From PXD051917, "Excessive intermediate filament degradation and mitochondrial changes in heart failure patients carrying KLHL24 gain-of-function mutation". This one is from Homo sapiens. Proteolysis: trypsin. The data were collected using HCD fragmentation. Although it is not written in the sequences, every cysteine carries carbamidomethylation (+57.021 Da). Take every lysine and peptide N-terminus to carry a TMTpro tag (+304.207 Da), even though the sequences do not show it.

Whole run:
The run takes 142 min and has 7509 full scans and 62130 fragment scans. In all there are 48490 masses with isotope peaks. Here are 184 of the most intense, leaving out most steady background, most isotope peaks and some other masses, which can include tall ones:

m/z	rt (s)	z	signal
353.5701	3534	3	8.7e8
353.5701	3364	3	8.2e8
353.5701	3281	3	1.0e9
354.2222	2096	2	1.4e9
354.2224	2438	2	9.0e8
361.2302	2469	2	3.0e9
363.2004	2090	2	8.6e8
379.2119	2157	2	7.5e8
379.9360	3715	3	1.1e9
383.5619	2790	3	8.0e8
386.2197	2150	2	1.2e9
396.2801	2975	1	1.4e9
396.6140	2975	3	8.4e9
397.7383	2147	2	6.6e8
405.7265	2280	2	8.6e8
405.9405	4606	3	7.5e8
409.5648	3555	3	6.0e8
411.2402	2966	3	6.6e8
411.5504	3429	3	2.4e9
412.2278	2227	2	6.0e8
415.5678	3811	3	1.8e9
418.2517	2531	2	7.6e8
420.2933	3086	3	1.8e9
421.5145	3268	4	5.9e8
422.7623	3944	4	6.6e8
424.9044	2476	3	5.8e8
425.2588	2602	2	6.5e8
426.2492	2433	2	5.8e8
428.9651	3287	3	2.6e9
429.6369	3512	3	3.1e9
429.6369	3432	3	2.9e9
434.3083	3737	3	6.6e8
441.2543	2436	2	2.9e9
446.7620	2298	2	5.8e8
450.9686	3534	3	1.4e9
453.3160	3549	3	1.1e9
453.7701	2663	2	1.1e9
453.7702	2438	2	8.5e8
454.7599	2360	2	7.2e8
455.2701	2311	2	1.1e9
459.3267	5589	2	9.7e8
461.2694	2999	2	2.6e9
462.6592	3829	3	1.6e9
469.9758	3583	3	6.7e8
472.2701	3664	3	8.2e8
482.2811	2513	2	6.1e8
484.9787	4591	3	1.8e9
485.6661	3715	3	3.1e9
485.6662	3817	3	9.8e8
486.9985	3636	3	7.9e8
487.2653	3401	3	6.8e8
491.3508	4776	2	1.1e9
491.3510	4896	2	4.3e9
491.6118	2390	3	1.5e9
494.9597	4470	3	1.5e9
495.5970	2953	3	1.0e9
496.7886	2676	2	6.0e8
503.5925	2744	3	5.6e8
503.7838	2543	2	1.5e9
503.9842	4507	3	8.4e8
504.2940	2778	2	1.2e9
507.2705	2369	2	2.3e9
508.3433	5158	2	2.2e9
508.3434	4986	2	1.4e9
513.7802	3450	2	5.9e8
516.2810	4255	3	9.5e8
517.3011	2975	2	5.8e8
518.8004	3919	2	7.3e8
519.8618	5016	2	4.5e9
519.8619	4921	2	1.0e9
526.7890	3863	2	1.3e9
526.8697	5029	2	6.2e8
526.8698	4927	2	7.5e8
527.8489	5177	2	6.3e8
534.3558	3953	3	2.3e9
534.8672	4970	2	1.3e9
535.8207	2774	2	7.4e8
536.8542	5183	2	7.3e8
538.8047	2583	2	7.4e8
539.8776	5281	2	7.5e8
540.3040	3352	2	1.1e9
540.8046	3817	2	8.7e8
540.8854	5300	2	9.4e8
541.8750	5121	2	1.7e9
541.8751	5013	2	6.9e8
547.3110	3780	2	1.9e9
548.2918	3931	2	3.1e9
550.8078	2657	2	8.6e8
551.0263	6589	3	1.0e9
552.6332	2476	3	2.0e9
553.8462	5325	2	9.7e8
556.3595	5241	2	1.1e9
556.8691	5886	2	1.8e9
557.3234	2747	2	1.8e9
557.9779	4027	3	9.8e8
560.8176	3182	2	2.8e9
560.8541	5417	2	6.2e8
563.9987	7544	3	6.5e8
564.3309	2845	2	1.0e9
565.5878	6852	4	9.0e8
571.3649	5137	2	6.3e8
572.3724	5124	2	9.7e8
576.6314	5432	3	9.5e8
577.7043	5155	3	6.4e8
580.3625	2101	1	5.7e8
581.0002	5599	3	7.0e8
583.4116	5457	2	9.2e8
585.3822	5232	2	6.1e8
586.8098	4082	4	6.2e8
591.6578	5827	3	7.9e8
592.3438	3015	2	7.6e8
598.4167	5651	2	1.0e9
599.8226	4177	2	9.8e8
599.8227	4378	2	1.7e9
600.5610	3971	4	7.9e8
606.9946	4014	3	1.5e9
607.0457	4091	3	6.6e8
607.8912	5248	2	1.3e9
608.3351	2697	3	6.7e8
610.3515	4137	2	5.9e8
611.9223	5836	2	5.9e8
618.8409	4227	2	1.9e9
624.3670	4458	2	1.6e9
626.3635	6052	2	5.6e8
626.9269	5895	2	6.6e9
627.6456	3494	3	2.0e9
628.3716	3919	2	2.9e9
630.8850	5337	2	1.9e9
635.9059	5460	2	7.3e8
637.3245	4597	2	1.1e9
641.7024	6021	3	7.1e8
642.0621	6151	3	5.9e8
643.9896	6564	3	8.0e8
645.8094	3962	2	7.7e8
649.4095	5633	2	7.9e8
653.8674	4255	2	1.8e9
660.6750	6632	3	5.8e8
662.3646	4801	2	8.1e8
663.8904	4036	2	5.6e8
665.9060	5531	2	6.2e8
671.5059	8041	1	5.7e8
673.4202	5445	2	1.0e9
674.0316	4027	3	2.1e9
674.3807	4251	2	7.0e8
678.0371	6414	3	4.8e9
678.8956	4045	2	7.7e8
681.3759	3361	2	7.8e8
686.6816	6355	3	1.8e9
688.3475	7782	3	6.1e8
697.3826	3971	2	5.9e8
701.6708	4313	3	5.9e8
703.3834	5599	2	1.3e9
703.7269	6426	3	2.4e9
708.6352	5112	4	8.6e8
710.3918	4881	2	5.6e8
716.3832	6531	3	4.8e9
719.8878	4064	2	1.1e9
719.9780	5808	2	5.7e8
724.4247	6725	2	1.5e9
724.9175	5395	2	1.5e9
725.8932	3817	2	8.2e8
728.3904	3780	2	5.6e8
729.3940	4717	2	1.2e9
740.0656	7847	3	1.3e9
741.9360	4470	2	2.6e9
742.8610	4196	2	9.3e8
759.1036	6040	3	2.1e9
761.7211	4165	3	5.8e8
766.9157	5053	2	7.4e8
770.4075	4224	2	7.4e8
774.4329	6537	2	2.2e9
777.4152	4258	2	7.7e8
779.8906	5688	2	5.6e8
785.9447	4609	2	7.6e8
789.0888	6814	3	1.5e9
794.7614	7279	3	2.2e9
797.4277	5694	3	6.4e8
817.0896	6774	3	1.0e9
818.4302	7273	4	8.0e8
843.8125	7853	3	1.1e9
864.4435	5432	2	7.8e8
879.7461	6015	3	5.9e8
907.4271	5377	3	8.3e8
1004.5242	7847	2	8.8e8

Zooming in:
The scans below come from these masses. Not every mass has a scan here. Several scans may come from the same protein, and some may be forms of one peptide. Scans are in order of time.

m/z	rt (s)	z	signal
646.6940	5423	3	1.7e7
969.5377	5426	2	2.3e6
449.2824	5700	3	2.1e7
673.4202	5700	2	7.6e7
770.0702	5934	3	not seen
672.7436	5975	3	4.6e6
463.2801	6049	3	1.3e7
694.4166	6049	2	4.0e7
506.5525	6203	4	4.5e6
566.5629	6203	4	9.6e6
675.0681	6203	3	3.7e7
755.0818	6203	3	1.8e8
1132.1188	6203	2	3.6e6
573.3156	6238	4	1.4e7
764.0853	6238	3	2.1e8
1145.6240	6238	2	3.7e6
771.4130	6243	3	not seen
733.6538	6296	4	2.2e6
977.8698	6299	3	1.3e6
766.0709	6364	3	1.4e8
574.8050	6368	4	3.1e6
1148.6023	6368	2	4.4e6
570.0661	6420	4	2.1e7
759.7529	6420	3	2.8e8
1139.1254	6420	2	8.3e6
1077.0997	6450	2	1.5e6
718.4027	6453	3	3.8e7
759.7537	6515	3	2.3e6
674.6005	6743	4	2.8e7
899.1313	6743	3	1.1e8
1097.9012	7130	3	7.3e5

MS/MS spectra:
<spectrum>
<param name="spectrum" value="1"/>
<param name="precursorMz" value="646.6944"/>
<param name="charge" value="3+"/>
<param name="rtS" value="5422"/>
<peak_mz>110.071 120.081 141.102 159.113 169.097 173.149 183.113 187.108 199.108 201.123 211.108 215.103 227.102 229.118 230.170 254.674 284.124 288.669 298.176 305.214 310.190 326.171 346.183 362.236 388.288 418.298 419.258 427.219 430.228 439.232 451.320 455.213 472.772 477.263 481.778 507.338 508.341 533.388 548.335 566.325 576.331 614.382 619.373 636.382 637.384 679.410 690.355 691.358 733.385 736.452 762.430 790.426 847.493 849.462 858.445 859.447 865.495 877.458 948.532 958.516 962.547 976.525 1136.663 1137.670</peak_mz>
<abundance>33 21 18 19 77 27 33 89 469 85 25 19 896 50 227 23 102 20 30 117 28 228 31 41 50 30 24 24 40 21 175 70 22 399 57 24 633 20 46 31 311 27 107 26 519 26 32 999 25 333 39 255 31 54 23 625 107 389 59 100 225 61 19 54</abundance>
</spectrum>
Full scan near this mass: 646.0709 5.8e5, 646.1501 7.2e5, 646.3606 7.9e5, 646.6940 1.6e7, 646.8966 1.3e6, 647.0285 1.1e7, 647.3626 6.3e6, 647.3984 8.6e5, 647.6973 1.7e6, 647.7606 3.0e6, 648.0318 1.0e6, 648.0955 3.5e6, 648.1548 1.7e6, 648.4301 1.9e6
Assignments:
ion	m/z
y1	451.320
y2	508.341
y2 2+	254.674
y3	637.384
y4	736.452
y5	865.495
y6	962.547
y6 2+	481.778
b1	362.236
b2	477.263
b3	576.331
b4	691.358
b5	790.426
b6	877.458
b7	976.525
y3-H2O	619.373
y3-H2O 2+	310.190
y6-H2O 2+	472.772
b6-H2O	859.447
b7-H2O	958.516
a3	548.335
a5	762.430
a6	849.462
a7	948.532
internal VS-CO	159.113
internal VS-H2O	169.097
internal VS	187.108
internal PE-CO	199.108
internal EV-CO	201.123
internal EV-H2O	211.108
internal DV	215.103
internal PE	227.102
internal EV	229.118
internal VPE	326.171
internal PEVE	455.213
intact tag	305.214
Call: GDVDVSVPEVEGK, secure
From: Neuroblast differentiation-associated protein AHNAK (AHNAK, Q09666)

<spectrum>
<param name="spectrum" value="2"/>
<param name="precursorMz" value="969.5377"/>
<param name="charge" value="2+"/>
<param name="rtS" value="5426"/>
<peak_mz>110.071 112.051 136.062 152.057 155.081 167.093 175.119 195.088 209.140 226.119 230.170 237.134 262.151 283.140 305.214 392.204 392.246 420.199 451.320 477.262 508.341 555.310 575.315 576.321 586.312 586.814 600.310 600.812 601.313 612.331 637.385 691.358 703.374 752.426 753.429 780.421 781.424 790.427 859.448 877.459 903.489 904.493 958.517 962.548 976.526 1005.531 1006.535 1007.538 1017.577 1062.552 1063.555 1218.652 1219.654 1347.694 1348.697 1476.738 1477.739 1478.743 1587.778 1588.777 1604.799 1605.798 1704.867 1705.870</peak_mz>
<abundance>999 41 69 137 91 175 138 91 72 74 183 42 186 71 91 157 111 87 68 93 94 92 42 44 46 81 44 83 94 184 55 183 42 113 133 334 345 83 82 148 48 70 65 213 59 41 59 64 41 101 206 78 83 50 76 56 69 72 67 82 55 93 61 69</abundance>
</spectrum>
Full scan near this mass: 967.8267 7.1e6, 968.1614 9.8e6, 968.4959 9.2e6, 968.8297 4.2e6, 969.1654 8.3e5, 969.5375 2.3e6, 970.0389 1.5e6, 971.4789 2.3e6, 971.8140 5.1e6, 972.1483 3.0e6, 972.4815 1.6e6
Same neutral mass as scan 1, at another charge and at about the same time. The peaks in common include that scan's b4, b5, b6, b7, y1, y2, y3 and y6.
Assignments:
ion	m/z
y1	451.320
y2	508.341
y3	637.385
y6	962.548
b2	477.262
b4	691.358
b5	790.427
b6	877.459
b7	976.526
b6-H2O	859.448
b7-H2O	958.517
intact tag	305.214
Call: GDVDVSVPEVEGK, secure
From: Neuroblast differentiation-associated protein AHNAK (AHNAK, Q09666)

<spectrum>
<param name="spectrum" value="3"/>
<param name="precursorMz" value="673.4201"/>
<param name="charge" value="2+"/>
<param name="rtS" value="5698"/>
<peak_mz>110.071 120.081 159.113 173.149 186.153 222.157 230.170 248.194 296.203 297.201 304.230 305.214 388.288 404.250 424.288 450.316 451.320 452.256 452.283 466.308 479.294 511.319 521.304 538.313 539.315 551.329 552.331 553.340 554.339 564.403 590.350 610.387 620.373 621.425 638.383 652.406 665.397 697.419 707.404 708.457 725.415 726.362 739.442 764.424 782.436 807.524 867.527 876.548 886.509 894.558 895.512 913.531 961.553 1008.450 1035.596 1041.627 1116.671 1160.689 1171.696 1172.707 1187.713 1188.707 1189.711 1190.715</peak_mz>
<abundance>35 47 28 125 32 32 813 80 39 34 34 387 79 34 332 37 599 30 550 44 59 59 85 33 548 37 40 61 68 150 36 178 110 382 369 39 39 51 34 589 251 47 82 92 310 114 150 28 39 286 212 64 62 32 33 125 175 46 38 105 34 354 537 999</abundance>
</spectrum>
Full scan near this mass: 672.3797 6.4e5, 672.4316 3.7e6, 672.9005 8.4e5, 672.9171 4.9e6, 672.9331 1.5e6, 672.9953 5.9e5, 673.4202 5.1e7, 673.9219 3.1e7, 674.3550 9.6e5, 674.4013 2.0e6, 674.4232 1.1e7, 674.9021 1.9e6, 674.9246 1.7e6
Assignments:
ion	m/z
y1	451.320
y2	564.403
y3	621.425
y4	708.457
y5	807.524
y6	894.558
b1	452.283
b2	539.315
b3	638.383
b4	725.415
b5	782.436
b6	895.512
y6-H2O	876.548
b2-H2O	521.304
b3-H2O	620.373
b4-H2O	707.404
b5-H2O	764.424
a1	424.288
a2	511.319
a3	610.387
a4	697.419
a6	867.527
F immonium	120.081
intact tag	305.214
Call: FSVSGLK, secure
From: Neuroblast differentiation-associated protein AHNAK (AHNAK, Q09666) (or a close relative)

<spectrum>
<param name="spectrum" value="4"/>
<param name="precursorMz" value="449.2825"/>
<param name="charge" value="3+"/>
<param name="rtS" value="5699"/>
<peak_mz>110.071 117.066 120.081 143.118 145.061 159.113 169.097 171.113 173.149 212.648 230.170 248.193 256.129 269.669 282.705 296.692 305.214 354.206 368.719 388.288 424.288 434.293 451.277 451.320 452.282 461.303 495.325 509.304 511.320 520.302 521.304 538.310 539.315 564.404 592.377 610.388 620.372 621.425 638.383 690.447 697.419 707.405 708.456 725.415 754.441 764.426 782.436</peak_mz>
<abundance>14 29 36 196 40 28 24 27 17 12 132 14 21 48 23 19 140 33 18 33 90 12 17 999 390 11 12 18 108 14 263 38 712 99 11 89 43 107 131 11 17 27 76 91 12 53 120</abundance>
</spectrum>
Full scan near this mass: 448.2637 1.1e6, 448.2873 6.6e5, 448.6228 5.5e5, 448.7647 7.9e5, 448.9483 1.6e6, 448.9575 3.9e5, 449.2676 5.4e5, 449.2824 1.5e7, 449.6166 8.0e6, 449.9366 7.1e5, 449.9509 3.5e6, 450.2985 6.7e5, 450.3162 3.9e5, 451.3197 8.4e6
The same neutral mass as scan 3, in a different charge state and at about the same time. The peaks in common include scan 3's b2, b3, b4, b5, y1, y2, y3 and y4.
Assignments:
ion	m/z
y1	451.320
y2	564.404
y2 2+	282.705
y3	621.425
y4	708.456
b1	452.282
b2	539.315
b3	638.383
b4	725.415
b5	782.436
y1-NH3	434.293
y4-H2O	690.447
b2-H2O	521.304
b3-H2O	620.372
b4-H2O	707.405
b5-H2O	764.426
a1	424.288
a2	511.320
a3	610.388
a4	697.419
a5	754.441
internal SG-CO	117.066
internal GL-CO	143.118
internal SG	145.061
internal GL	171.113
F immonium	120.081
intact tag	305.214
Call: FSVSGLK, secure
From: Neuroblast differentiation-associated protein AHNAK (AHNAK, Q09666) (or a close relative)

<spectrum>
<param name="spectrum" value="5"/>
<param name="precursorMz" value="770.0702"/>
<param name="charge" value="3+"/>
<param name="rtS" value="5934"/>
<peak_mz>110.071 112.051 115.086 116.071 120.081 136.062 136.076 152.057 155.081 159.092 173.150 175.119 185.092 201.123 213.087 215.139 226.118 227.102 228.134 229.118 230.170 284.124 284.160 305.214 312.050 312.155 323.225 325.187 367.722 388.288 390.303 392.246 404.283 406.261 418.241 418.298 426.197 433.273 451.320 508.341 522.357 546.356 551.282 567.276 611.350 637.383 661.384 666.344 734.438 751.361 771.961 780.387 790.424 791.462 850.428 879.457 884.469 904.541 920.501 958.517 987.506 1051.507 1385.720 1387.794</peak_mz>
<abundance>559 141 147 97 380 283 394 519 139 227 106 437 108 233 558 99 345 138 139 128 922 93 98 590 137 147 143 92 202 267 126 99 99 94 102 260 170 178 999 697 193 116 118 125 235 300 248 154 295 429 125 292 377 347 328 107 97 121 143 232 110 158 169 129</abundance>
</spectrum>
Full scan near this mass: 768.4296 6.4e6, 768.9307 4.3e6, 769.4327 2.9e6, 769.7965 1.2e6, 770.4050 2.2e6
Assignments:
ion	m/z
y1	451.320
y2	522.357
y3	637.383
y4	734.438
y4 2+	367.722
y5	791.462
y6	920.501
b2	551.282
b4	751.361
b5	850.428
internal EGP	284.124
internal VPD	312.155
internal PDVN	426.197
intact tag	305.214
Call: MDAEVPDVNIEGPDAK, secure
From: Neuroblast differentiation-associated protein AHNAK (AHNAK, Q09666)

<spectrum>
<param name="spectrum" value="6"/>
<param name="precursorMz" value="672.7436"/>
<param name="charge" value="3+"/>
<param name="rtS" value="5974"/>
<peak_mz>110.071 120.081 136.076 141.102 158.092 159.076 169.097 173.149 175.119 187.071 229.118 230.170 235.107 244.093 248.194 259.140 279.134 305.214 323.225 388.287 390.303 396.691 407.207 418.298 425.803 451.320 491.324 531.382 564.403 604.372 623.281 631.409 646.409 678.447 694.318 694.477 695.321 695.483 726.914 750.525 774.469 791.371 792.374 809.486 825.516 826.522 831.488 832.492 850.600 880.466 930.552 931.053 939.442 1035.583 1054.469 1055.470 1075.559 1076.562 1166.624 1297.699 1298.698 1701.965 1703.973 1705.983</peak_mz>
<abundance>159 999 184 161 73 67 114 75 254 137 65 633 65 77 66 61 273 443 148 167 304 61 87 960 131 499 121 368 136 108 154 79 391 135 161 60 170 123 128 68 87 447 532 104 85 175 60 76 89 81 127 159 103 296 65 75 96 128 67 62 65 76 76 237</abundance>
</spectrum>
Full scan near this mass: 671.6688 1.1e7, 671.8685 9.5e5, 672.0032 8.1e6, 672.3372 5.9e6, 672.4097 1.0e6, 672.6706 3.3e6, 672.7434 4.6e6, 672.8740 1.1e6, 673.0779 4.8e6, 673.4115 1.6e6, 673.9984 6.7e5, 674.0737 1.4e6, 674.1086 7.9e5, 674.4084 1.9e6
Assignments:
ion	m/z
y1	451.320
y2	564.403
y3	678.447
y4	809.486
y6	1035.583
y7	1166.624
b1	418.298
b2	850.600
b2 2+	425.803
b3 2+	491.324
b5 2+	604.372
b7 2+	726.914
a1	390.303
intact tag	305.214
Call: LKMPEMNIK, secure
From: Neuroblast differentiation-associated protein AHNAK (AHNAK, Q09666)
Apparently also in the isolation window: ILDQGEDFPASEMTR (3+), giving y1 175.119, y3 407.207, b2 531.382, y5 623.281, b3 646.409, y6 694.318, b4 774.469, y7 791.371, b5 831.488, b7 1075.559

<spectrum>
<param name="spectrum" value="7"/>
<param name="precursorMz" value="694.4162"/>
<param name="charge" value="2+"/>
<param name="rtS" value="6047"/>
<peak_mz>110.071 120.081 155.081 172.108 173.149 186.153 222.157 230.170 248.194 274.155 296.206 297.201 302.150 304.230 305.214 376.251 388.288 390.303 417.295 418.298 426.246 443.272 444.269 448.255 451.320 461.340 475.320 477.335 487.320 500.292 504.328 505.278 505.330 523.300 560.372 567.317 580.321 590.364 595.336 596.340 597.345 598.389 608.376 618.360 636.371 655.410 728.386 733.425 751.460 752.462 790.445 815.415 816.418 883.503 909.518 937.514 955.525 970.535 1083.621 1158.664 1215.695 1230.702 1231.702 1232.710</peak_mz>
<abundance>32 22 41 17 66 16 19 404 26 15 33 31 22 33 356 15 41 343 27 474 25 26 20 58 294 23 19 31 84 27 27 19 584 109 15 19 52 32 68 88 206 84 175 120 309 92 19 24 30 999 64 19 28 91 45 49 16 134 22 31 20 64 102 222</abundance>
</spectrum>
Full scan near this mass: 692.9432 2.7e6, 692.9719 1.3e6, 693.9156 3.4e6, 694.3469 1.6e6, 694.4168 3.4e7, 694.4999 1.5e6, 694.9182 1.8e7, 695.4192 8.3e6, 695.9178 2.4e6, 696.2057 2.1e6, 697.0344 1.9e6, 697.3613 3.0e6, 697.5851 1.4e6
Assignments:
ion	m/z
y1	451.320
y2	598.389
y3	655.410
y4	752.462
y5	883.503
y6	970.535
b1	418.298
b2	505.330
b3	636.371
b4	733.425
b5	790.445
b6	937.514
b2-H2O	487.320
b3-H2O	618.360
a1	390.303
a2	477.335
a3	608.376
a6	909.518
internal PG	155.081
internal PGF	302.150
F immonium	120.081
intact tag	305.214
Call: ISMPGFK, secure
From: Neuroblast differentiation-associated protein AHNAK (AHNAK, Q09666)

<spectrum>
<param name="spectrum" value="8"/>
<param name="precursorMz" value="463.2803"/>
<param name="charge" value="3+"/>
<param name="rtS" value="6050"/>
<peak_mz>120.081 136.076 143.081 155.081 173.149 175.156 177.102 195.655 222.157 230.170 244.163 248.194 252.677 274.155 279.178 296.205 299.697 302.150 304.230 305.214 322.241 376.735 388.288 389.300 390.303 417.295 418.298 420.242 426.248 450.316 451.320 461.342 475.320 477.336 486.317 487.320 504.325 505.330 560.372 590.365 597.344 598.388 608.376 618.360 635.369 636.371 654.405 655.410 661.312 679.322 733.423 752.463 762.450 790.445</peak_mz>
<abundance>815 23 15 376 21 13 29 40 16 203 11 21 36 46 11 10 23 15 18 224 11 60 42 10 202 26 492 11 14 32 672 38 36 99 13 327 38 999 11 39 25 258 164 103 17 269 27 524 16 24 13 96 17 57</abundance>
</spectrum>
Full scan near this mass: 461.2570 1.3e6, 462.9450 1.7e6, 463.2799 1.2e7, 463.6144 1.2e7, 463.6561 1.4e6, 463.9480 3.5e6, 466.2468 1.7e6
The same neutral mass as scan 7, in a different charge state and at about the same time. Recurring here: scan 7's b2, b3, b4, b5, y1, y2, y3 and y4.
Assignments:
ion	m/z
y1	451.320
y2	598.388
y2 2+	299.697
y3	655.410
y4	752.463
y4 2+	376.735
b1	418.298
b2	505.330
b3	636.371
b4	733.423
b5	790.445
b2-H2O	487.320
b3-H2O	618.360
a1	390.303
a2	477.336
a3	608.376
a5	762.450
internal PG	155.081
internal PGF	302.150
F immonium	120.081
intact tag	305.214
Call: ISMPGFK, secure
From: Neuroblast differentiation-associated protein AHNAK (AHNAK, Q09666)

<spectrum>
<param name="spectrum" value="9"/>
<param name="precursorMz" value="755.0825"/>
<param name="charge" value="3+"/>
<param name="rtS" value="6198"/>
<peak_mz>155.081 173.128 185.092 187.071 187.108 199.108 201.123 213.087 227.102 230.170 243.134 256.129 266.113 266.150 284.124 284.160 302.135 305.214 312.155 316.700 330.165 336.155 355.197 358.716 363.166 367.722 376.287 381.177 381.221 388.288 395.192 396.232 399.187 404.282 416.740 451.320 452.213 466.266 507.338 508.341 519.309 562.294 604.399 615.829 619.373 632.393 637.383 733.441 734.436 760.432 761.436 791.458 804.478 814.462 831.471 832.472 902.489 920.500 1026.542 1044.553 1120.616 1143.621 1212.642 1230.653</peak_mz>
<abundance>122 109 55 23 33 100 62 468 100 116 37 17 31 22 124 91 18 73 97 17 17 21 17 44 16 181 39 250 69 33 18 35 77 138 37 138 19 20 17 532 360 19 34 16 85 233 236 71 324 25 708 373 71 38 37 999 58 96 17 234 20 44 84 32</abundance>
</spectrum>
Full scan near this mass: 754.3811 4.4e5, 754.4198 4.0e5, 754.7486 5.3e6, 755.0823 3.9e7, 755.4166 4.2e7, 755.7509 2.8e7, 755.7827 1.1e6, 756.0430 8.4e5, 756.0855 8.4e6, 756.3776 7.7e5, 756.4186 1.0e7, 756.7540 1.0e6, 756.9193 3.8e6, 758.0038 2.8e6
Assignments:
ion	m/z
y1	451.320
y2	508.341
y3	637.383
y4	734.436
y4 2+	367.722
y5	791.458
y5 2+	396.232
y6	920.500
y8	1120.616
b1	404.282
b2	519.309
b3	632.393
b4	761.436
b5	832.472
b7	1044.553
b8	1143.621
b9	1230.653
y3-H2O	619.373
y4-H2O 2+	358.716
y6-H2O	902.489
b5-H2O	814.462
b7-H2O	1026.542
b9-H2O	1212.642
a1	376.287
a3	604.399
a4	733.441
a5	804.478
internal GP	155.081
internal SL-CO	173.128
internal PD-CO	185.092
internal EG	187.071
internal VS	187.108
internal PE-CO	199.108
internal SL	201.123
internal PD	213.087
internal PE	227.102
internal IE	243.134
internal APD	284.124
internal DVS	302.135
internal PDV	312.155
internal SLE	330.165
internal PDVS	399.187
intact tag	305.214
Call: VDIEAPDVSLEGPEGK, secure
From: Neuroblast differentiation-associated protein AHNAK (AHNAK, Q09666)

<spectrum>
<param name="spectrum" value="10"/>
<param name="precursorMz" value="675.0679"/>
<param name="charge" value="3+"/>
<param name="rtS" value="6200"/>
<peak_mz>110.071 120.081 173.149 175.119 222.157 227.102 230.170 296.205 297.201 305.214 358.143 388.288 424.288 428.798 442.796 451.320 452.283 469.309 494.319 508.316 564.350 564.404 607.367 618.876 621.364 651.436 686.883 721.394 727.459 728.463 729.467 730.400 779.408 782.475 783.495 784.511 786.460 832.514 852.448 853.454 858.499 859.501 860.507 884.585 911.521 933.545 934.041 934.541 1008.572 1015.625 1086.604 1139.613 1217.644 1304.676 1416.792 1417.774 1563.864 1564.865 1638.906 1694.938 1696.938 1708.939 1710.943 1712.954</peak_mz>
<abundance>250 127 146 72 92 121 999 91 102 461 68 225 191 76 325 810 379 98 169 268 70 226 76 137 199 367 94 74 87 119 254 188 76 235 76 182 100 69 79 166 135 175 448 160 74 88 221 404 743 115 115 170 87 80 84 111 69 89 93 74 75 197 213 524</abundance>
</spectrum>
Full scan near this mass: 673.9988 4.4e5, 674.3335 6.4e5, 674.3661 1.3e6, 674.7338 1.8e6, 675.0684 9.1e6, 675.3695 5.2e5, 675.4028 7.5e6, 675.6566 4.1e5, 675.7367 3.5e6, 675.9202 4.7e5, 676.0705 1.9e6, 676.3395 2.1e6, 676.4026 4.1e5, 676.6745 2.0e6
Assignments:
ion	m/z
y1	451.320
y2	564.404
y3	651.436
y4	782.475
y5	911.521
y6	1008.572
y7	1139.613
y8 2+	786.460
b1	452.283
b2	884.585
b2 2+	442.796
b3	1015.625
b3 2+	508.316
b5 2+	621.364
b6 2+	686.883
b7 2+	730.400
b7-H2O 2+	721.394
a1	424.288
internal MPE	358.143
F immonium	120.081
intact tag	305.214
Call: FKMPEMSIK, secure
From: Neuroblast differentiation-associated protein AHNAK (AHNAK, Q09666)

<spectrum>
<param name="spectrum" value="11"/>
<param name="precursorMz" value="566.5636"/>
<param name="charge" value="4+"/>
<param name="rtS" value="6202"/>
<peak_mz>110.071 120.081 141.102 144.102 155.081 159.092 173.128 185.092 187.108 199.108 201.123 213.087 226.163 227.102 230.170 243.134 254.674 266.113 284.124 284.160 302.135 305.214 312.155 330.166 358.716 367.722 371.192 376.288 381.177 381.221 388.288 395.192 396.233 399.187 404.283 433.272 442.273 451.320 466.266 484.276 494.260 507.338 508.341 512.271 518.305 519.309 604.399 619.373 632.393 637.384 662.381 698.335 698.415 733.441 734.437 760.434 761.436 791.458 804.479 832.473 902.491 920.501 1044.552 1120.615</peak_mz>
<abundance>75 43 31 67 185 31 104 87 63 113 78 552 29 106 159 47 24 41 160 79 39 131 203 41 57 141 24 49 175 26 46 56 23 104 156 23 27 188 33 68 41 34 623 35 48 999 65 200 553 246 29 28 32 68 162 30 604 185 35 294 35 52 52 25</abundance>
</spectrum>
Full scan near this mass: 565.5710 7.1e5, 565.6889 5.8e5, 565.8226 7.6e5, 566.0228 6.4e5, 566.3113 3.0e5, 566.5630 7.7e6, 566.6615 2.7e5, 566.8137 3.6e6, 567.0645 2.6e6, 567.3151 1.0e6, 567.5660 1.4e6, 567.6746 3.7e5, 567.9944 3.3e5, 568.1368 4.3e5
The same neutral mass as scan 9, at another charge and at about the same time. The peaks in common include that scan's y2, y3, y4, y4 2+, y5, y5 2+, y6 and y8.
Assignments:
ion	m/z
y1	451.320
y1 2+	226.163
y2	508.341
y2 2+	254.674
y3	637.384
y4	734.437
y4 2+	367.722
y5	791.458
y5 2+	396.233
y6	920.501
y8	1120.615
b1	404.283
b2	519.309
b3	632.393
b4	761.436
b5	832.473
b7	1044.552
y3-H2O	619.373
y4-H2O 2+	358.716
y6-H2O	902.491
a1	376.288
a3	604.399
a4	733.441
a5	804.479
internal GP	155.081
internal SL-CO	173.128
internal PD-CO	185.092
internal VS	187.108
internal PE-CO	199.108
internal SL	201.123
internal PD	213.087
internal PE	227.102
internal IE	243.134
internal APD	284.124
internal DVS	302.135
internal PDV	312.155
internal SLE	330.166
internal PDVS	399.187
internal PDVSL	512.271
intact tag	305.214
Call: VDIEAPDVSLEGPEGK, secure
From: Neuroblast differentiation-associated protein AHNAK (AHNAK, Q09666)

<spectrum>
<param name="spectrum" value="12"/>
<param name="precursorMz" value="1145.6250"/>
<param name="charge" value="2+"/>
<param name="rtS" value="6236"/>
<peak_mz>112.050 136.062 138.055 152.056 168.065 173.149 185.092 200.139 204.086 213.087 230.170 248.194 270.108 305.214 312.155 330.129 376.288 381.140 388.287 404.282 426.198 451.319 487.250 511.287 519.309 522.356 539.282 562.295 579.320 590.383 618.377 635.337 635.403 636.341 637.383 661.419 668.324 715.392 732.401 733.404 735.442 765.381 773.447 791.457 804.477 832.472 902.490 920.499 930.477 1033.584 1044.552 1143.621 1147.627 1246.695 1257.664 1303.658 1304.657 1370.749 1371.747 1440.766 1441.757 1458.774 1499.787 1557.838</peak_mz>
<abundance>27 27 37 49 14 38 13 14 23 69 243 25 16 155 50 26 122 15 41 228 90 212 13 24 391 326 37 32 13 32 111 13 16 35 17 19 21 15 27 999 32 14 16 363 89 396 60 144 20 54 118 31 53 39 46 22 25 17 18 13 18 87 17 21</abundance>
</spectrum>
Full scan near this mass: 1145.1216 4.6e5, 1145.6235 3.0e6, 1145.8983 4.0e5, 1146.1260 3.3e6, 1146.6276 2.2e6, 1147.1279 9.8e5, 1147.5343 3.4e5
Assignments:
ion	m/z
y1	451.319
y2	522.356
y3	637.383
y5	791.457
y6	920.499
y7	1033.584
y8	1147.627
y9	1246.695
y11	1458.774
y12	1557.838
b1	404.282
b2	519.309
b3	618.377
b4	733.404
b5	832.472
b7	1044.552
b8	1143.621
b9	1257.664
b10	1370.749
b11	1499.787
y5-H2O	773.447
y6-H2O	902.490
y11-H2O	1440.766
y11-NH3	1441.757
b4-H2O	715.392
a1	376.288
a3	590.383
a5	804.477
internal PD-CO	185.092
internal PD	213.087
internal GPD	270.108
internal DVP	312.155
internal DVD	330.129
internal PDVN	426.198
internal PDVNI	539.282
internal PDVNIE	668.324
intact tag	305.214
b10 isotope	1371.747
Call: VDVDVPDVNIEGPDAK, secure
From: Neuroblast differentiation-associated protein AHNAK (AHNAK, Q09666)

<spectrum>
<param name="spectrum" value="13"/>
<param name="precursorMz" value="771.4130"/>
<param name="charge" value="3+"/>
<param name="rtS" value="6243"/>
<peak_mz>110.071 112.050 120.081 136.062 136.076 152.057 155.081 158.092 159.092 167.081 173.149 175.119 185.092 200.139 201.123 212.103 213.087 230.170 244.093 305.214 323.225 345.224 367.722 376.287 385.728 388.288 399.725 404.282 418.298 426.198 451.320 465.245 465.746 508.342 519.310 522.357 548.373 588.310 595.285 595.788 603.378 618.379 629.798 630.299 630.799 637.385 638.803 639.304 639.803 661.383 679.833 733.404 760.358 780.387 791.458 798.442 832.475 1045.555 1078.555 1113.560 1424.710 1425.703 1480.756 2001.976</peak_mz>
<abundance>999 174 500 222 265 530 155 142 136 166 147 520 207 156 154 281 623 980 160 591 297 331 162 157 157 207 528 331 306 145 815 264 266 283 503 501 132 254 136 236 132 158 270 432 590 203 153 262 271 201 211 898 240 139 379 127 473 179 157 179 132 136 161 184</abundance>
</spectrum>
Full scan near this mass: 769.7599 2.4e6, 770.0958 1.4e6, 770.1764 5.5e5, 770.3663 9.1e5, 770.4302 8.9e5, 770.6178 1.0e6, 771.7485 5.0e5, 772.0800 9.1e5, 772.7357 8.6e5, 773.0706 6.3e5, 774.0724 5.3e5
Relative to scan 12, the neutral mass is about 21.98 Da heavier. Recurring here: scan 12's b2, b3, b4, b5, y1, y2, y3 and y5. Moved by the same mass: that scan's y11 to 1480.756.
Assignments:
ion	m/z
y1	451.320
y2	522.357
y3	637.385
y4 2+	367.722
y5	791.458
y11	1480.756
b1	404.282
b2	519.310
b3	618.379
b4	733.404
b5	832.475
a1	376.287
internal PDVN	426.198
intact tag	305.214
Call: VDVDVPDVNIEGPDAK with a sodium ion in place of a proton (+21.982 Da); the site is not settled, probable
From: Neuroblast differentiation-associated protein AHNAK (AHNAK, Q09666)

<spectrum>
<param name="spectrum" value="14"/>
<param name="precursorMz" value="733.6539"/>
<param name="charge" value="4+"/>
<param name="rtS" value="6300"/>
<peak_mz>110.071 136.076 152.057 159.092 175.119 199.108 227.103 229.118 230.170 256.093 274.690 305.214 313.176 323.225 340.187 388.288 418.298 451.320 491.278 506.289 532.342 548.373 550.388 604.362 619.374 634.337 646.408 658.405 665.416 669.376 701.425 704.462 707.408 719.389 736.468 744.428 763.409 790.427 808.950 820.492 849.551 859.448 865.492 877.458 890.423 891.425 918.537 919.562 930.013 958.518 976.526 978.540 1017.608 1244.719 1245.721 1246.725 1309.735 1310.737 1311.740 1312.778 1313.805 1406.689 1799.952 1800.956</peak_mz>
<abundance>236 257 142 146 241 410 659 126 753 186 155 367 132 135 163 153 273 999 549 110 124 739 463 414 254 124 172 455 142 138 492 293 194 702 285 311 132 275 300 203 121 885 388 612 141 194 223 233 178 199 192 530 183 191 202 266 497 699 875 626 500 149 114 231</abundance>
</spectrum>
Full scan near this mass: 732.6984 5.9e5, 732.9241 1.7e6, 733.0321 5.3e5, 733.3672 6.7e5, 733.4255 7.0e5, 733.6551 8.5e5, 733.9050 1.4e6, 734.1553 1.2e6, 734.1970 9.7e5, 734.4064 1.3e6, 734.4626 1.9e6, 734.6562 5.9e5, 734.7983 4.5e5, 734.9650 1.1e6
Assignments:
ion	m/z
y1	451.320
y2	550.388
y3	665.416
y9 2+	658.405
y11 2+	744.428
y12 2+	808.950
y13 2+	865.492
y14 2+	930.013
y15 2+	978.540
b2	491.278
b3	604.362
b4	719.389
b5	790.427
b6	877.458
b7	976.526
y10-NH3 2+	707.408
b6-H2O	859.448
b7-H2O	958.518
internal PEL	340.187
intact tag	305.214
Call: GEIDASVPELEGDLRGPQVDVK, secure
From: Neuroblast differentiation-associated protein AHNAK (AHNAK, Q09666)
Apparently also in the isolation window: NSLLWVK (2+), giving b2 506.289, b3 619.374, y3 736.468, y4 849.551, b5 918.537, b6 1017.608

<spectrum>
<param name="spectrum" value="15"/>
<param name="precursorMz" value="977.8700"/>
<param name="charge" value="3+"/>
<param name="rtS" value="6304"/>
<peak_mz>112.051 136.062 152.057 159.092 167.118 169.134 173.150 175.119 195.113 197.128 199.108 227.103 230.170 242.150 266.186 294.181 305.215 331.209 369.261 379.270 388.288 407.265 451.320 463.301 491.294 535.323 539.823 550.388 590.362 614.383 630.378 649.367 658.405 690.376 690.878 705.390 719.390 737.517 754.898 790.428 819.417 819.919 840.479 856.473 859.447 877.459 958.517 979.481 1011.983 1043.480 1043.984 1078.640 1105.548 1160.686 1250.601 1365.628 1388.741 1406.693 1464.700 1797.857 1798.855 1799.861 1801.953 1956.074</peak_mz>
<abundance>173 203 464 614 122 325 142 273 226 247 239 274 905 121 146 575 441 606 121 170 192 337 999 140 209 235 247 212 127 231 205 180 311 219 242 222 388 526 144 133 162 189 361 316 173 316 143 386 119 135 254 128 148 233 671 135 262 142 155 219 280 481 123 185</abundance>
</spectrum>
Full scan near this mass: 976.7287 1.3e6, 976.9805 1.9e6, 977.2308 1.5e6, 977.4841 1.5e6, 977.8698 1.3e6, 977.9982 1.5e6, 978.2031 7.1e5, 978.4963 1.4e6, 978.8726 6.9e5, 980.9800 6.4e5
Same neutral mass as scan 14, at another charge and at about the same time. Recurring here: that scan's b4, b5, b6, y1, y2 and y9 2+.
Assignments:
ion	m/z
y1	451.320
y2	550.388
y9 2+	658.405
y15	1956.074
b4	719.390
b5	790.428
b6	877.459
b6-H2O	859.447
b7-H2O	958.517
intact tag	305.215
Call: GEIDASVPELEGDLRGPQVDVK, probable
From: Neuroblast differentiation-associated protein AHNAK (AHNAK, Q09666)
Apparently also in the isolation window: WVDGVDEIQYDVGR (2+), giving y1 175.119, y3 331.209, b2 590.362, b3 705.390, y8 979.481, b7 1105.548, y11 1250.601, y12 1365.628, y13 1464.700

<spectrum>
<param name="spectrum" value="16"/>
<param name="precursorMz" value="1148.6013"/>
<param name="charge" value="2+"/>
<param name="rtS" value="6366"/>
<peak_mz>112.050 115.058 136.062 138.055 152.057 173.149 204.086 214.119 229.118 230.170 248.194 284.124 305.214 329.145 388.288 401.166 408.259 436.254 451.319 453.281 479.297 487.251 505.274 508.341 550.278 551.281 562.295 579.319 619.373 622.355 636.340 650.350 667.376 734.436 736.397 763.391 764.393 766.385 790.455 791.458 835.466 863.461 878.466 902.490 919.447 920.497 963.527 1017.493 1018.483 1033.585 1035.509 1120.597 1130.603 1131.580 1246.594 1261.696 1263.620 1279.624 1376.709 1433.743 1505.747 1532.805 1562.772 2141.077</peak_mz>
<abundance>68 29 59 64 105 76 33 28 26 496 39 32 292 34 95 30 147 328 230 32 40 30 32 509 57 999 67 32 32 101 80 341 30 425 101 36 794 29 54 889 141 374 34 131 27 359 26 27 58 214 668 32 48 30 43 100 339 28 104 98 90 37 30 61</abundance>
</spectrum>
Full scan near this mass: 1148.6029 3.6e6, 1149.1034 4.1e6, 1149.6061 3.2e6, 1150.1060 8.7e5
Assignments:
ion	m/z
y1	451.319
y2	508.341
y4	734.436
y5	791.458
y7	1033.585
y9	1261.696
y11	1433.743
y12	1532.805
b1	436.254
b2	551.281
b3	650.350
b4	764.393
b5	863.461
b7	1035.509
b9	1263.620
b10	1376.709
b11	1505.747
b12	1562.772
y3-H2O	619.373
b7-H2O	1017.493
b7-NH3	1018.483
b9-NH3	1246.594
a1	408.259
a3	622.355
a4	736.397
a5	835.466
internal VN	214.119
internal DI	229.118
internal EGP	284.124
internal DVN	329.145
internal GDID	401.166
intact tag	305.214
Call: MDVNVGDIDIEGPEGK, secure
From: Neuroblast differentiation-associated protein AHNAK (AHNAK, Q09666)

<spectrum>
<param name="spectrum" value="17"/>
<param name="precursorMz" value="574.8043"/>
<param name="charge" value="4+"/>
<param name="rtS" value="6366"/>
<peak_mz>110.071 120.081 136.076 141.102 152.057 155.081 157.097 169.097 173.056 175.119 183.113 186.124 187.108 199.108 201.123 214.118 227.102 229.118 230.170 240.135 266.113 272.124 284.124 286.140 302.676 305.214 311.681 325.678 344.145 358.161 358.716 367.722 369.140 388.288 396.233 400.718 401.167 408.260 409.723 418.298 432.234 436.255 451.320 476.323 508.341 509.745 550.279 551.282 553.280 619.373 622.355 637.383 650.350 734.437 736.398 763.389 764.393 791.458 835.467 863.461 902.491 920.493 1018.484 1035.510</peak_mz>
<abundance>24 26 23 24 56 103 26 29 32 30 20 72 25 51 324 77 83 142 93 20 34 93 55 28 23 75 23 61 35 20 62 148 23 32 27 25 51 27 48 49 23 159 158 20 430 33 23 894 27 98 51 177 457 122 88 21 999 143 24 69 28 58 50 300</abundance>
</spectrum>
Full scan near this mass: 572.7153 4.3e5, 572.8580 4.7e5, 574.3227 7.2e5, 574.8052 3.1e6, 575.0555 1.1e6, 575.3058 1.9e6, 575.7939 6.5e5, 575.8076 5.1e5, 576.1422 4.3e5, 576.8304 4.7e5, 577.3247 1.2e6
The same neutral mass as scan 16, at another charge and at about the same time. The peaks in common include that scan's b3, b4, b5, b7, y1, y2, y4 and y5.
Assignments:
ion	m/z
y1	451.320
y2	508.341
y3	637.383
y4	734.437
y4 2+	367.722
y5	791.458
y5 2+	396.233
b1	436.255
b2	551.282
b3	650.350
b4	764.393
b5	863.461
b7	1035.510
y3-H2O	619.373
y4-H2O 2+	358.716
y6-H2O	902.491
b7-NH3	1018.484
a1	408.260
a3	622.355
a4	736.398
a5	835.467
internal GP	155.081
internal VG	157.097
internal GD	173.056
internal VN-CO	186.124
internal PE-CO	199.108
internal DI-CO	201.123
internal VN	214.118
internal PE	227.102
internal DI	229.118
internal EGP-H2O	266.113
internal VGD	272.124
internal EGP	284.124
internal GDI	286.140
internal DID	344.145
internal DIE	358.161
internal GDID	401.167
intact tag	305.214
Call: MDVNVGDIDIEGPEGK, secure
From: Neuroblast differentiation-associated protein AHNAK (AHNAK, Q09666)

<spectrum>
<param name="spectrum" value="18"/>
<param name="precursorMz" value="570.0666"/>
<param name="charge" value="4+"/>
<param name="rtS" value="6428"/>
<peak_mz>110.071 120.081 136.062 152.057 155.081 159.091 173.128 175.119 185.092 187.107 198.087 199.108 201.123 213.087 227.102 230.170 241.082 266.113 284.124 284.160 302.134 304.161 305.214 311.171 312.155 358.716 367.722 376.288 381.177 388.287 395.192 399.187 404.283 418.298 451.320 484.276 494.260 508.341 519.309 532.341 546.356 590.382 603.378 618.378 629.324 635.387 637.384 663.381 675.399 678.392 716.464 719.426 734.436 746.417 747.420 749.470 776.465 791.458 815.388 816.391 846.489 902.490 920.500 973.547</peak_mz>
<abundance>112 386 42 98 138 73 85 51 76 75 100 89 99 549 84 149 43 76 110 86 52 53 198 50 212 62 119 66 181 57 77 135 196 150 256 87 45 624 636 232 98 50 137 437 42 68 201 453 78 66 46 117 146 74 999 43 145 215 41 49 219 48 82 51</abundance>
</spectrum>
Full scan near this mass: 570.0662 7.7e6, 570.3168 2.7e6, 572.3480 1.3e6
Assignments:
ion	m/z
y1	451.320
y2	508.341
y3	637.384
y4	734.436
y4 2+	367.722
y5	791.458
y6	920.500
b1	404.283
b2	519.309
b3	618.378
b4	747.420
b5	846.489
y4-H2O 2+	358.716
y6-H2O	902.490
a1	376.288
a3	590.382
a4	719.426
internal GP	155.081
internal SL-CO	173.128
internal PD-CO	185.092
internal VS	187.107
internal PE-CO	199.108
internal SL	201.123
internal PD	213.087
internal PE	227.102
internal EGP-H2O	266.113
internal EGP	284.124
internal DVS	302.134
internal VPD	312.155
internal PDVS	399.187
intact tag	305.214
Call: VDVEVPDVSLEGPEGK, secure
From: Neuroblast differentiation-associated protein AHNAK (AHNAK, Q09666)

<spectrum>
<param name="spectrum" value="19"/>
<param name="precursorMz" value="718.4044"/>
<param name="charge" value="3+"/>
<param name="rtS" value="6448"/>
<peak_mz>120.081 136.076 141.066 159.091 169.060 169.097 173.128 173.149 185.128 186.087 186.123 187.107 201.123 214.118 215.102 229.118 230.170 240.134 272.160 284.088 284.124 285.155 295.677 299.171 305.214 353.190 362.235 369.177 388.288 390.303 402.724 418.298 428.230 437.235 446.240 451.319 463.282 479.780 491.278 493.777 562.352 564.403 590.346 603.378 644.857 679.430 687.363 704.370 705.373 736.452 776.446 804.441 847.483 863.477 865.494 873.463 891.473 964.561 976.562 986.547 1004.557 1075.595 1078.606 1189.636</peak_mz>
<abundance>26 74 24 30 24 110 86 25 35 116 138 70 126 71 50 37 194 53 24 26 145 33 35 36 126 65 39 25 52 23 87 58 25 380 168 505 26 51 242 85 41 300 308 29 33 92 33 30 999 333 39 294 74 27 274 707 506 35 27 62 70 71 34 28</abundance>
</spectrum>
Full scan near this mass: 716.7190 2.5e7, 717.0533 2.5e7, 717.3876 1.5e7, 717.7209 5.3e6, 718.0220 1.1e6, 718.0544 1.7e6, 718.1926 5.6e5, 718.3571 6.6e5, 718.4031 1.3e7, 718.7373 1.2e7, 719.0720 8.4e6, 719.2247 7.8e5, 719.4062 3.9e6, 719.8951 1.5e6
Assignments:
ion	m/z
y1	451.319
y2	564.403
y3	679.430
y4	736.452
y5	865.494
y6	964.561
y7	1078.606
b1	362.235
b2	491.278
b3	590.346
b4	705.373
b5	804.441
b6	891.473
b7	1004.557
b8	1075.595
b9	1189.636
y5-H2O	847.483
b4-H2O	687.363
b6-H2O	873.463
b7-H2O	986.547
a2	463.282
a3	562.352
a5	776.446
a6	863.477
a7	976.562
internal VS-H2O	169.097
internal SL-CO	173.128
internal LA	185.128
internal AN	186.087
internal NV-CO	186.123
internal VS	187.107
internal SL	201.123
internal NV	214.118
internal VD	215.102
internal EV	229.118
internal SLA	272.160
internal ANV	285.155
internal LAN	299.171
intact tag	305.214
Call: GEVDVSLANVEGDLK, secure
From: Neuroblast differentiation-associated protein AHNAK (AHNAK, Q09666)

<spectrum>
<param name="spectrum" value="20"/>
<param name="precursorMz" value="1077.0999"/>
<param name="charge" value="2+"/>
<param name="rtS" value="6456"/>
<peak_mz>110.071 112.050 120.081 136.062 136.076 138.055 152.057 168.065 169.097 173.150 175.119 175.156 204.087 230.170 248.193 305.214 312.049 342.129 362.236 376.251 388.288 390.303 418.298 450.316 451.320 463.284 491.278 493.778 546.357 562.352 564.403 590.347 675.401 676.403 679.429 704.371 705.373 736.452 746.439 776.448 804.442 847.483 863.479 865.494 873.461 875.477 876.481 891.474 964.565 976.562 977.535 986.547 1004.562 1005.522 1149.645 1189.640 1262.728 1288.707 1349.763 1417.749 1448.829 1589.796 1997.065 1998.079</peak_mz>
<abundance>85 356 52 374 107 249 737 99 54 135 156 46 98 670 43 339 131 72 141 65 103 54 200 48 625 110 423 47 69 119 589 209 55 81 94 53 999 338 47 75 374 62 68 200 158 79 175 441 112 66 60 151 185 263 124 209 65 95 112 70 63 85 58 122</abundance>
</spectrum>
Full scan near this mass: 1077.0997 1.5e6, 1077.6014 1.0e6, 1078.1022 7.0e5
The same neutral mass as scan 19, in a different charge state and at about the same time. Recurring here: scan 19's b7, b9, y1, y2, y3, y4, y5 and y6.
Assignments:
ion	m/z
y1	451.320
y2	564.403
y3	679.429
y4	736.452
y5	865.494
y6	964.565
y8	1149.645
y9	1262.728
y10	1349.763
y11	1448.829
b1	362.236
b2	491.278
b3	590.347
b4	705.373
b5	804.442
b6	891.474
b7	1004.562
b9	1189.640
b10	1288.707
b11	1417.749
b13	1589.796
y5-H2O	847.483
b6-H2O	873.461
b7-H2O	986.547
a2	463.284
a3	562.352
a5	776.448
a6	863.479
a7	976.562
intact tag	305.214
Call: GEVDVSLANVEGDLK, secure
From: Neuroblast differentiation-associated protein AHNAK (AHNAK, Q09666)

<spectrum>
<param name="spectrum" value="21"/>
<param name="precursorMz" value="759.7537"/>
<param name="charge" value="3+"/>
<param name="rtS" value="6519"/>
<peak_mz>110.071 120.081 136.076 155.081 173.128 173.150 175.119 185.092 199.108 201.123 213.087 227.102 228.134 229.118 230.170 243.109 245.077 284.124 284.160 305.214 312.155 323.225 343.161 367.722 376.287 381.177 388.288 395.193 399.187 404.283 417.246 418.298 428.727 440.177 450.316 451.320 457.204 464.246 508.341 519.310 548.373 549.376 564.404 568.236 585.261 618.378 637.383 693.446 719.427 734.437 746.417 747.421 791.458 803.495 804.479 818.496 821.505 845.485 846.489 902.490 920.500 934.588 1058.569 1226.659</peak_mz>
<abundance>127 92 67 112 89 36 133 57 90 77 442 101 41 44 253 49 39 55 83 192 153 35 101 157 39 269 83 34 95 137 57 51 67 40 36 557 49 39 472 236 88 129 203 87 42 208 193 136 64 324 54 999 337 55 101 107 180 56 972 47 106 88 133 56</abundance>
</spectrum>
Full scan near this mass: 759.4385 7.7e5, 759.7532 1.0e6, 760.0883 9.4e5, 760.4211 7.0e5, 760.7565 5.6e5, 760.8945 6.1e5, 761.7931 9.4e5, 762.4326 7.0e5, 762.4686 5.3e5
Same neutral mass as scan 18, at another charge, but 2 min later. Recurring here: scan 18's b5, y1, y2, y3, y4, y4 2+, y5 and y6.
Assignments:
ion	m/z
y1	451.320
y2	508.341
y3	637.383
y4	734.437
y4 2+	367.722
y5	791.458
y6	920.500
b1	404.283
b2	519.310
b3	618.378
b4	747.421
b5	846.489
b7	1058.569
y6-H2O	902.490
b9-H2O	1226.659
a1	376.287
a4	719.427
a5	818.496
internal GP	155.081
internal SL-CO	173.128
internal PD-CO	185.092
internal PE-CO	199.108
internal SL	201.123
internal PD	213.087
internal PE	227.102
internal VE	229.118
internal EGP	284.124
internal VPD	312.155
internal PDVS	399.187
intact tag	305.214
Call: VDVEVPDVSLEGPEGK, secure
From: Neuroblast differentiation-associated protein AHNAK (AHNAK, Q09666)

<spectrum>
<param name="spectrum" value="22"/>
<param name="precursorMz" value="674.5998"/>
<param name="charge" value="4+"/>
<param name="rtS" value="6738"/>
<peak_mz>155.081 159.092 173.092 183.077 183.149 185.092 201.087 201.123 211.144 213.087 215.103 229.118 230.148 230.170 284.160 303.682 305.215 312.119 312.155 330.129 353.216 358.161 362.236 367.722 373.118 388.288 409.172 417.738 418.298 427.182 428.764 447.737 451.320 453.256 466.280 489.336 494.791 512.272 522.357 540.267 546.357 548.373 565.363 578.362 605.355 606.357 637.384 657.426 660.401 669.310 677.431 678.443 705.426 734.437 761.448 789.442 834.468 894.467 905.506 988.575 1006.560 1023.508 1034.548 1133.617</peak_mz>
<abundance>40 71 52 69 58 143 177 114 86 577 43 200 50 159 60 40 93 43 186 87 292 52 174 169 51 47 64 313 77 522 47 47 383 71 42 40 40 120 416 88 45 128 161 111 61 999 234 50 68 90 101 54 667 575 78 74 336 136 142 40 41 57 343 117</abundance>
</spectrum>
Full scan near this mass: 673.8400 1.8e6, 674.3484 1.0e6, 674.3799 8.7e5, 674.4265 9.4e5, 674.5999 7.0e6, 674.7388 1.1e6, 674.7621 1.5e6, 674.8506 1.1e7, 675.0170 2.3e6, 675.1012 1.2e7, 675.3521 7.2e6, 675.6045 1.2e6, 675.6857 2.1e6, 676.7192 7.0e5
Assignments:
ion	m/z
y1	451.320
y2	522.357
y3	637.384
y4	734.437
y4 2+	367.722
y5	894.467
y5 2+	447.737
y6	1023.508
b1	362.236
b3	606.357
b4	705.426
b5	834.468
b6	905.506
b7	1034.548
b8	1133.617
a3	578.362
a4	677.431
internal EA-CO	173.092
internal EA-H2O	183.077
internal PD-CO	185.092
internal EA	201.087
internal VE-CO	201.123
internal PD	213.087
internal DV	215.103
internal VE	229.118
internal EAE-H2O	312.119
internal VPD	312.155
internal EAE	330.129
internal DLE	358.161
internal CPD	373.118
internal PDVD	427.182
internal PDVDL	540.267
internal PDVDLE	669.310
intact tag	305.215
Call: GPFVEAEVPDVDLECPDAK, secure
From: Neuroblast differentiation-associated protein AHNAK (AHNAK, Q09666)

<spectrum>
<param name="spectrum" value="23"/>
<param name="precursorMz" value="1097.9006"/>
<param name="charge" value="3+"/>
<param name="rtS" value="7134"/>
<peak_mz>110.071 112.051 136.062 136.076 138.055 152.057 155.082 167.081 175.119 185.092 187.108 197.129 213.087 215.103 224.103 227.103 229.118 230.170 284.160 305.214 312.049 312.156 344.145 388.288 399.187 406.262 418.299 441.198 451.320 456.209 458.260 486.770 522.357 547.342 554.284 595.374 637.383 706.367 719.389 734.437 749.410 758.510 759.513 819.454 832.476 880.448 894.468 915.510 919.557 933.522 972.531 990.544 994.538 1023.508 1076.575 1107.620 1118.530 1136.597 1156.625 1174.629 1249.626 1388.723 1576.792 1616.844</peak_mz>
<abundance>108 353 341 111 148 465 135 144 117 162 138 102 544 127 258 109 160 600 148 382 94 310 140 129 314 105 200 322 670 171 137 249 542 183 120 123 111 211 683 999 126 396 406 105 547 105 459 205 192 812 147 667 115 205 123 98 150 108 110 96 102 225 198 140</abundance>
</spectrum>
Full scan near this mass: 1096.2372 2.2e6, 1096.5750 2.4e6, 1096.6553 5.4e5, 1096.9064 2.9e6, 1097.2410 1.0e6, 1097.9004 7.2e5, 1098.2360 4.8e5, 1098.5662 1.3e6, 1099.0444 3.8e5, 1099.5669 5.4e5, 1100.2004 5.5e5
Assignments:
ion	m/z
y1	451.320
y2	522.357
y3	637.383
y4	734.437
y5	894.468
y6	1023.508
y7	1136.597
y11	1576.792
b1	418.299
b2	547.342
b4	719.389
b5	832.476
b6	933.522
b7	990.544
b9	1174.629
b11	1388.723
b13	1616.844
b6-H2O	915.510
b7-H2O	972.531
b9-H2O	1156.625
internal GP	155.082
internal PS-H2O	167.081
internal PS	185.092
internal SV	187.108
internal VP	197.129
internal PD	213.087
internal VD	215.103
internal DL	229.118
internal PSV	284.160
internal VPD	312.156
internal DVE	344.145
internal PSVD	399.187
internal EVPD	441.198
internal PDVEL	554.284
intact tag	305.214
Call: LEGDLTGPSVDVEVPDVELECPDAK, secure
From: Neuroblast differentiation-associated protein AHNAK (AHNAK, Q09666)

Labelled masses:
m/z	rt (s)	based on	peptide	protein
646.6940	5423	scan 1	GDVDVSVPEVEGK	AHNAK
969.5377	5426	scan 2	GDVDVSVPEVEGK	AHNAK
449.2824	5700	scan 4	FSVSGLK	AHNAK (or a close relative)
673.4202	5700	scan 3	FSVSGLK	AHNAK (or a close relative)
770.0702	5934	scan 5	MDAEVPDVNIEGPDAK	AHNAK
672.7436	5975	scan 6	LKMPEMNIK	AHNAK
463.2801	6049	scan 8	ISMPGFK	AHNAK
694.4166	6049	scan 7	ISMPGFK	AHNAK
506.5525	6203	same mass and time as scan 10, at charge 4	FKMPEMSIK	AHNAK
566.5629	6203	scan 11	VDIEAPDVSLEGPEGK	AHNAK
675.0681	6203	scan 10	FKMPEMSIK	AHNAK
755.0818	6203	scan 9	VDIEAPDVSLEGPEGK	AHNAK
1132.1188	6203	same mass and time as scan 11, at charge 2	VDIEAPDVSLEGPEGK	AHNAK
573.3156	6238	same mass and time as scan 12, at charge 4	VDVDVPDVNIEGPDAK	AHNAK
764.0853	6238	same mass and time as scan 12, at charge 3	VDVDVPDVNIEGPDAK	AHNAK
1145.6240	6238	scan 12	VDVDVPDVNIEGPDAK	AHNAK
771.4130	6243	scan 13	VDVDVPDVNIEGPDAK and a sodium ion in place of a proton (+21.982 Da), position not fixed by the fragments	AHNAK
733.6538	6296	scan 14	GEIDASVPELEGDLRGPQVDVK	AHNAK
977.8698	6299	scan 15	GEIDASVPELEGDLRGPQVDVK	AHNAK
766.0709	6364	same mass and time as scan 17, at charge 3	MDVNVGDIDIEGPEGK	AHNAK
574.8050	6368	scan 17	MDVNVGDIDIEGPEGK	AHNAK
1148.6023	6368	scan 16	MDVNVGDIDIEGPEGK	AHNAK
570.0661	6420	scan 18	VDVEVPDVSLEGPEGK	AHNAK
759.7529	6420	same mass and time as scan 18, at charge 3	VDVEVPDVSLEGPEGK	AHNAK
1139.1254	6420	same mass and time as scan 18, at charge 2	VDVEVPDVSLEGPEGK	AHNAK
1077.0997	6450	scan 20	GEVDVSLANVEGDLK	AHNAK
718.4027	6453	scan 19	GEVDVSLANVEGDLK	AHNAK
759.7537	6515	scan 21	VDVEVPDVSLEGPEGK	AHNAK
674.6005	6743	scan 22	GPFVEAEVPDVDLECPDAK	AHNAK
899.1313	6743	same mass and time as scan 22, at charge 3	GPFVEAEVPDVDLECPDAK	AHNAK
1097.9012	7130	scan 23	LEGDLTGPSVDVEVPDVELECPDAK	AHNAK

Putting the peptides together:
- Scans 1, 2, 3, 4, 5, 6, 7, 8, 9, 10, 11, 12, 13, 14, 15, 16, 17, 18, 19, 20, 21, 22 and 23: 14 peptides of Neuroblast differentiation-associated protein AHNAK (AHNAK, Q09666). These scans cover residues 1162-1177, 1290-1305, 1418-1433, 1439-1447, 1620-1635, 1797-1837, 2142-2166, 2469-2481, 2567-2575, 2774-2780, 3186-3201, 3235-3249 and 3482-3488 of its 5890 residues. 1 of the peptides could also come from a close relative.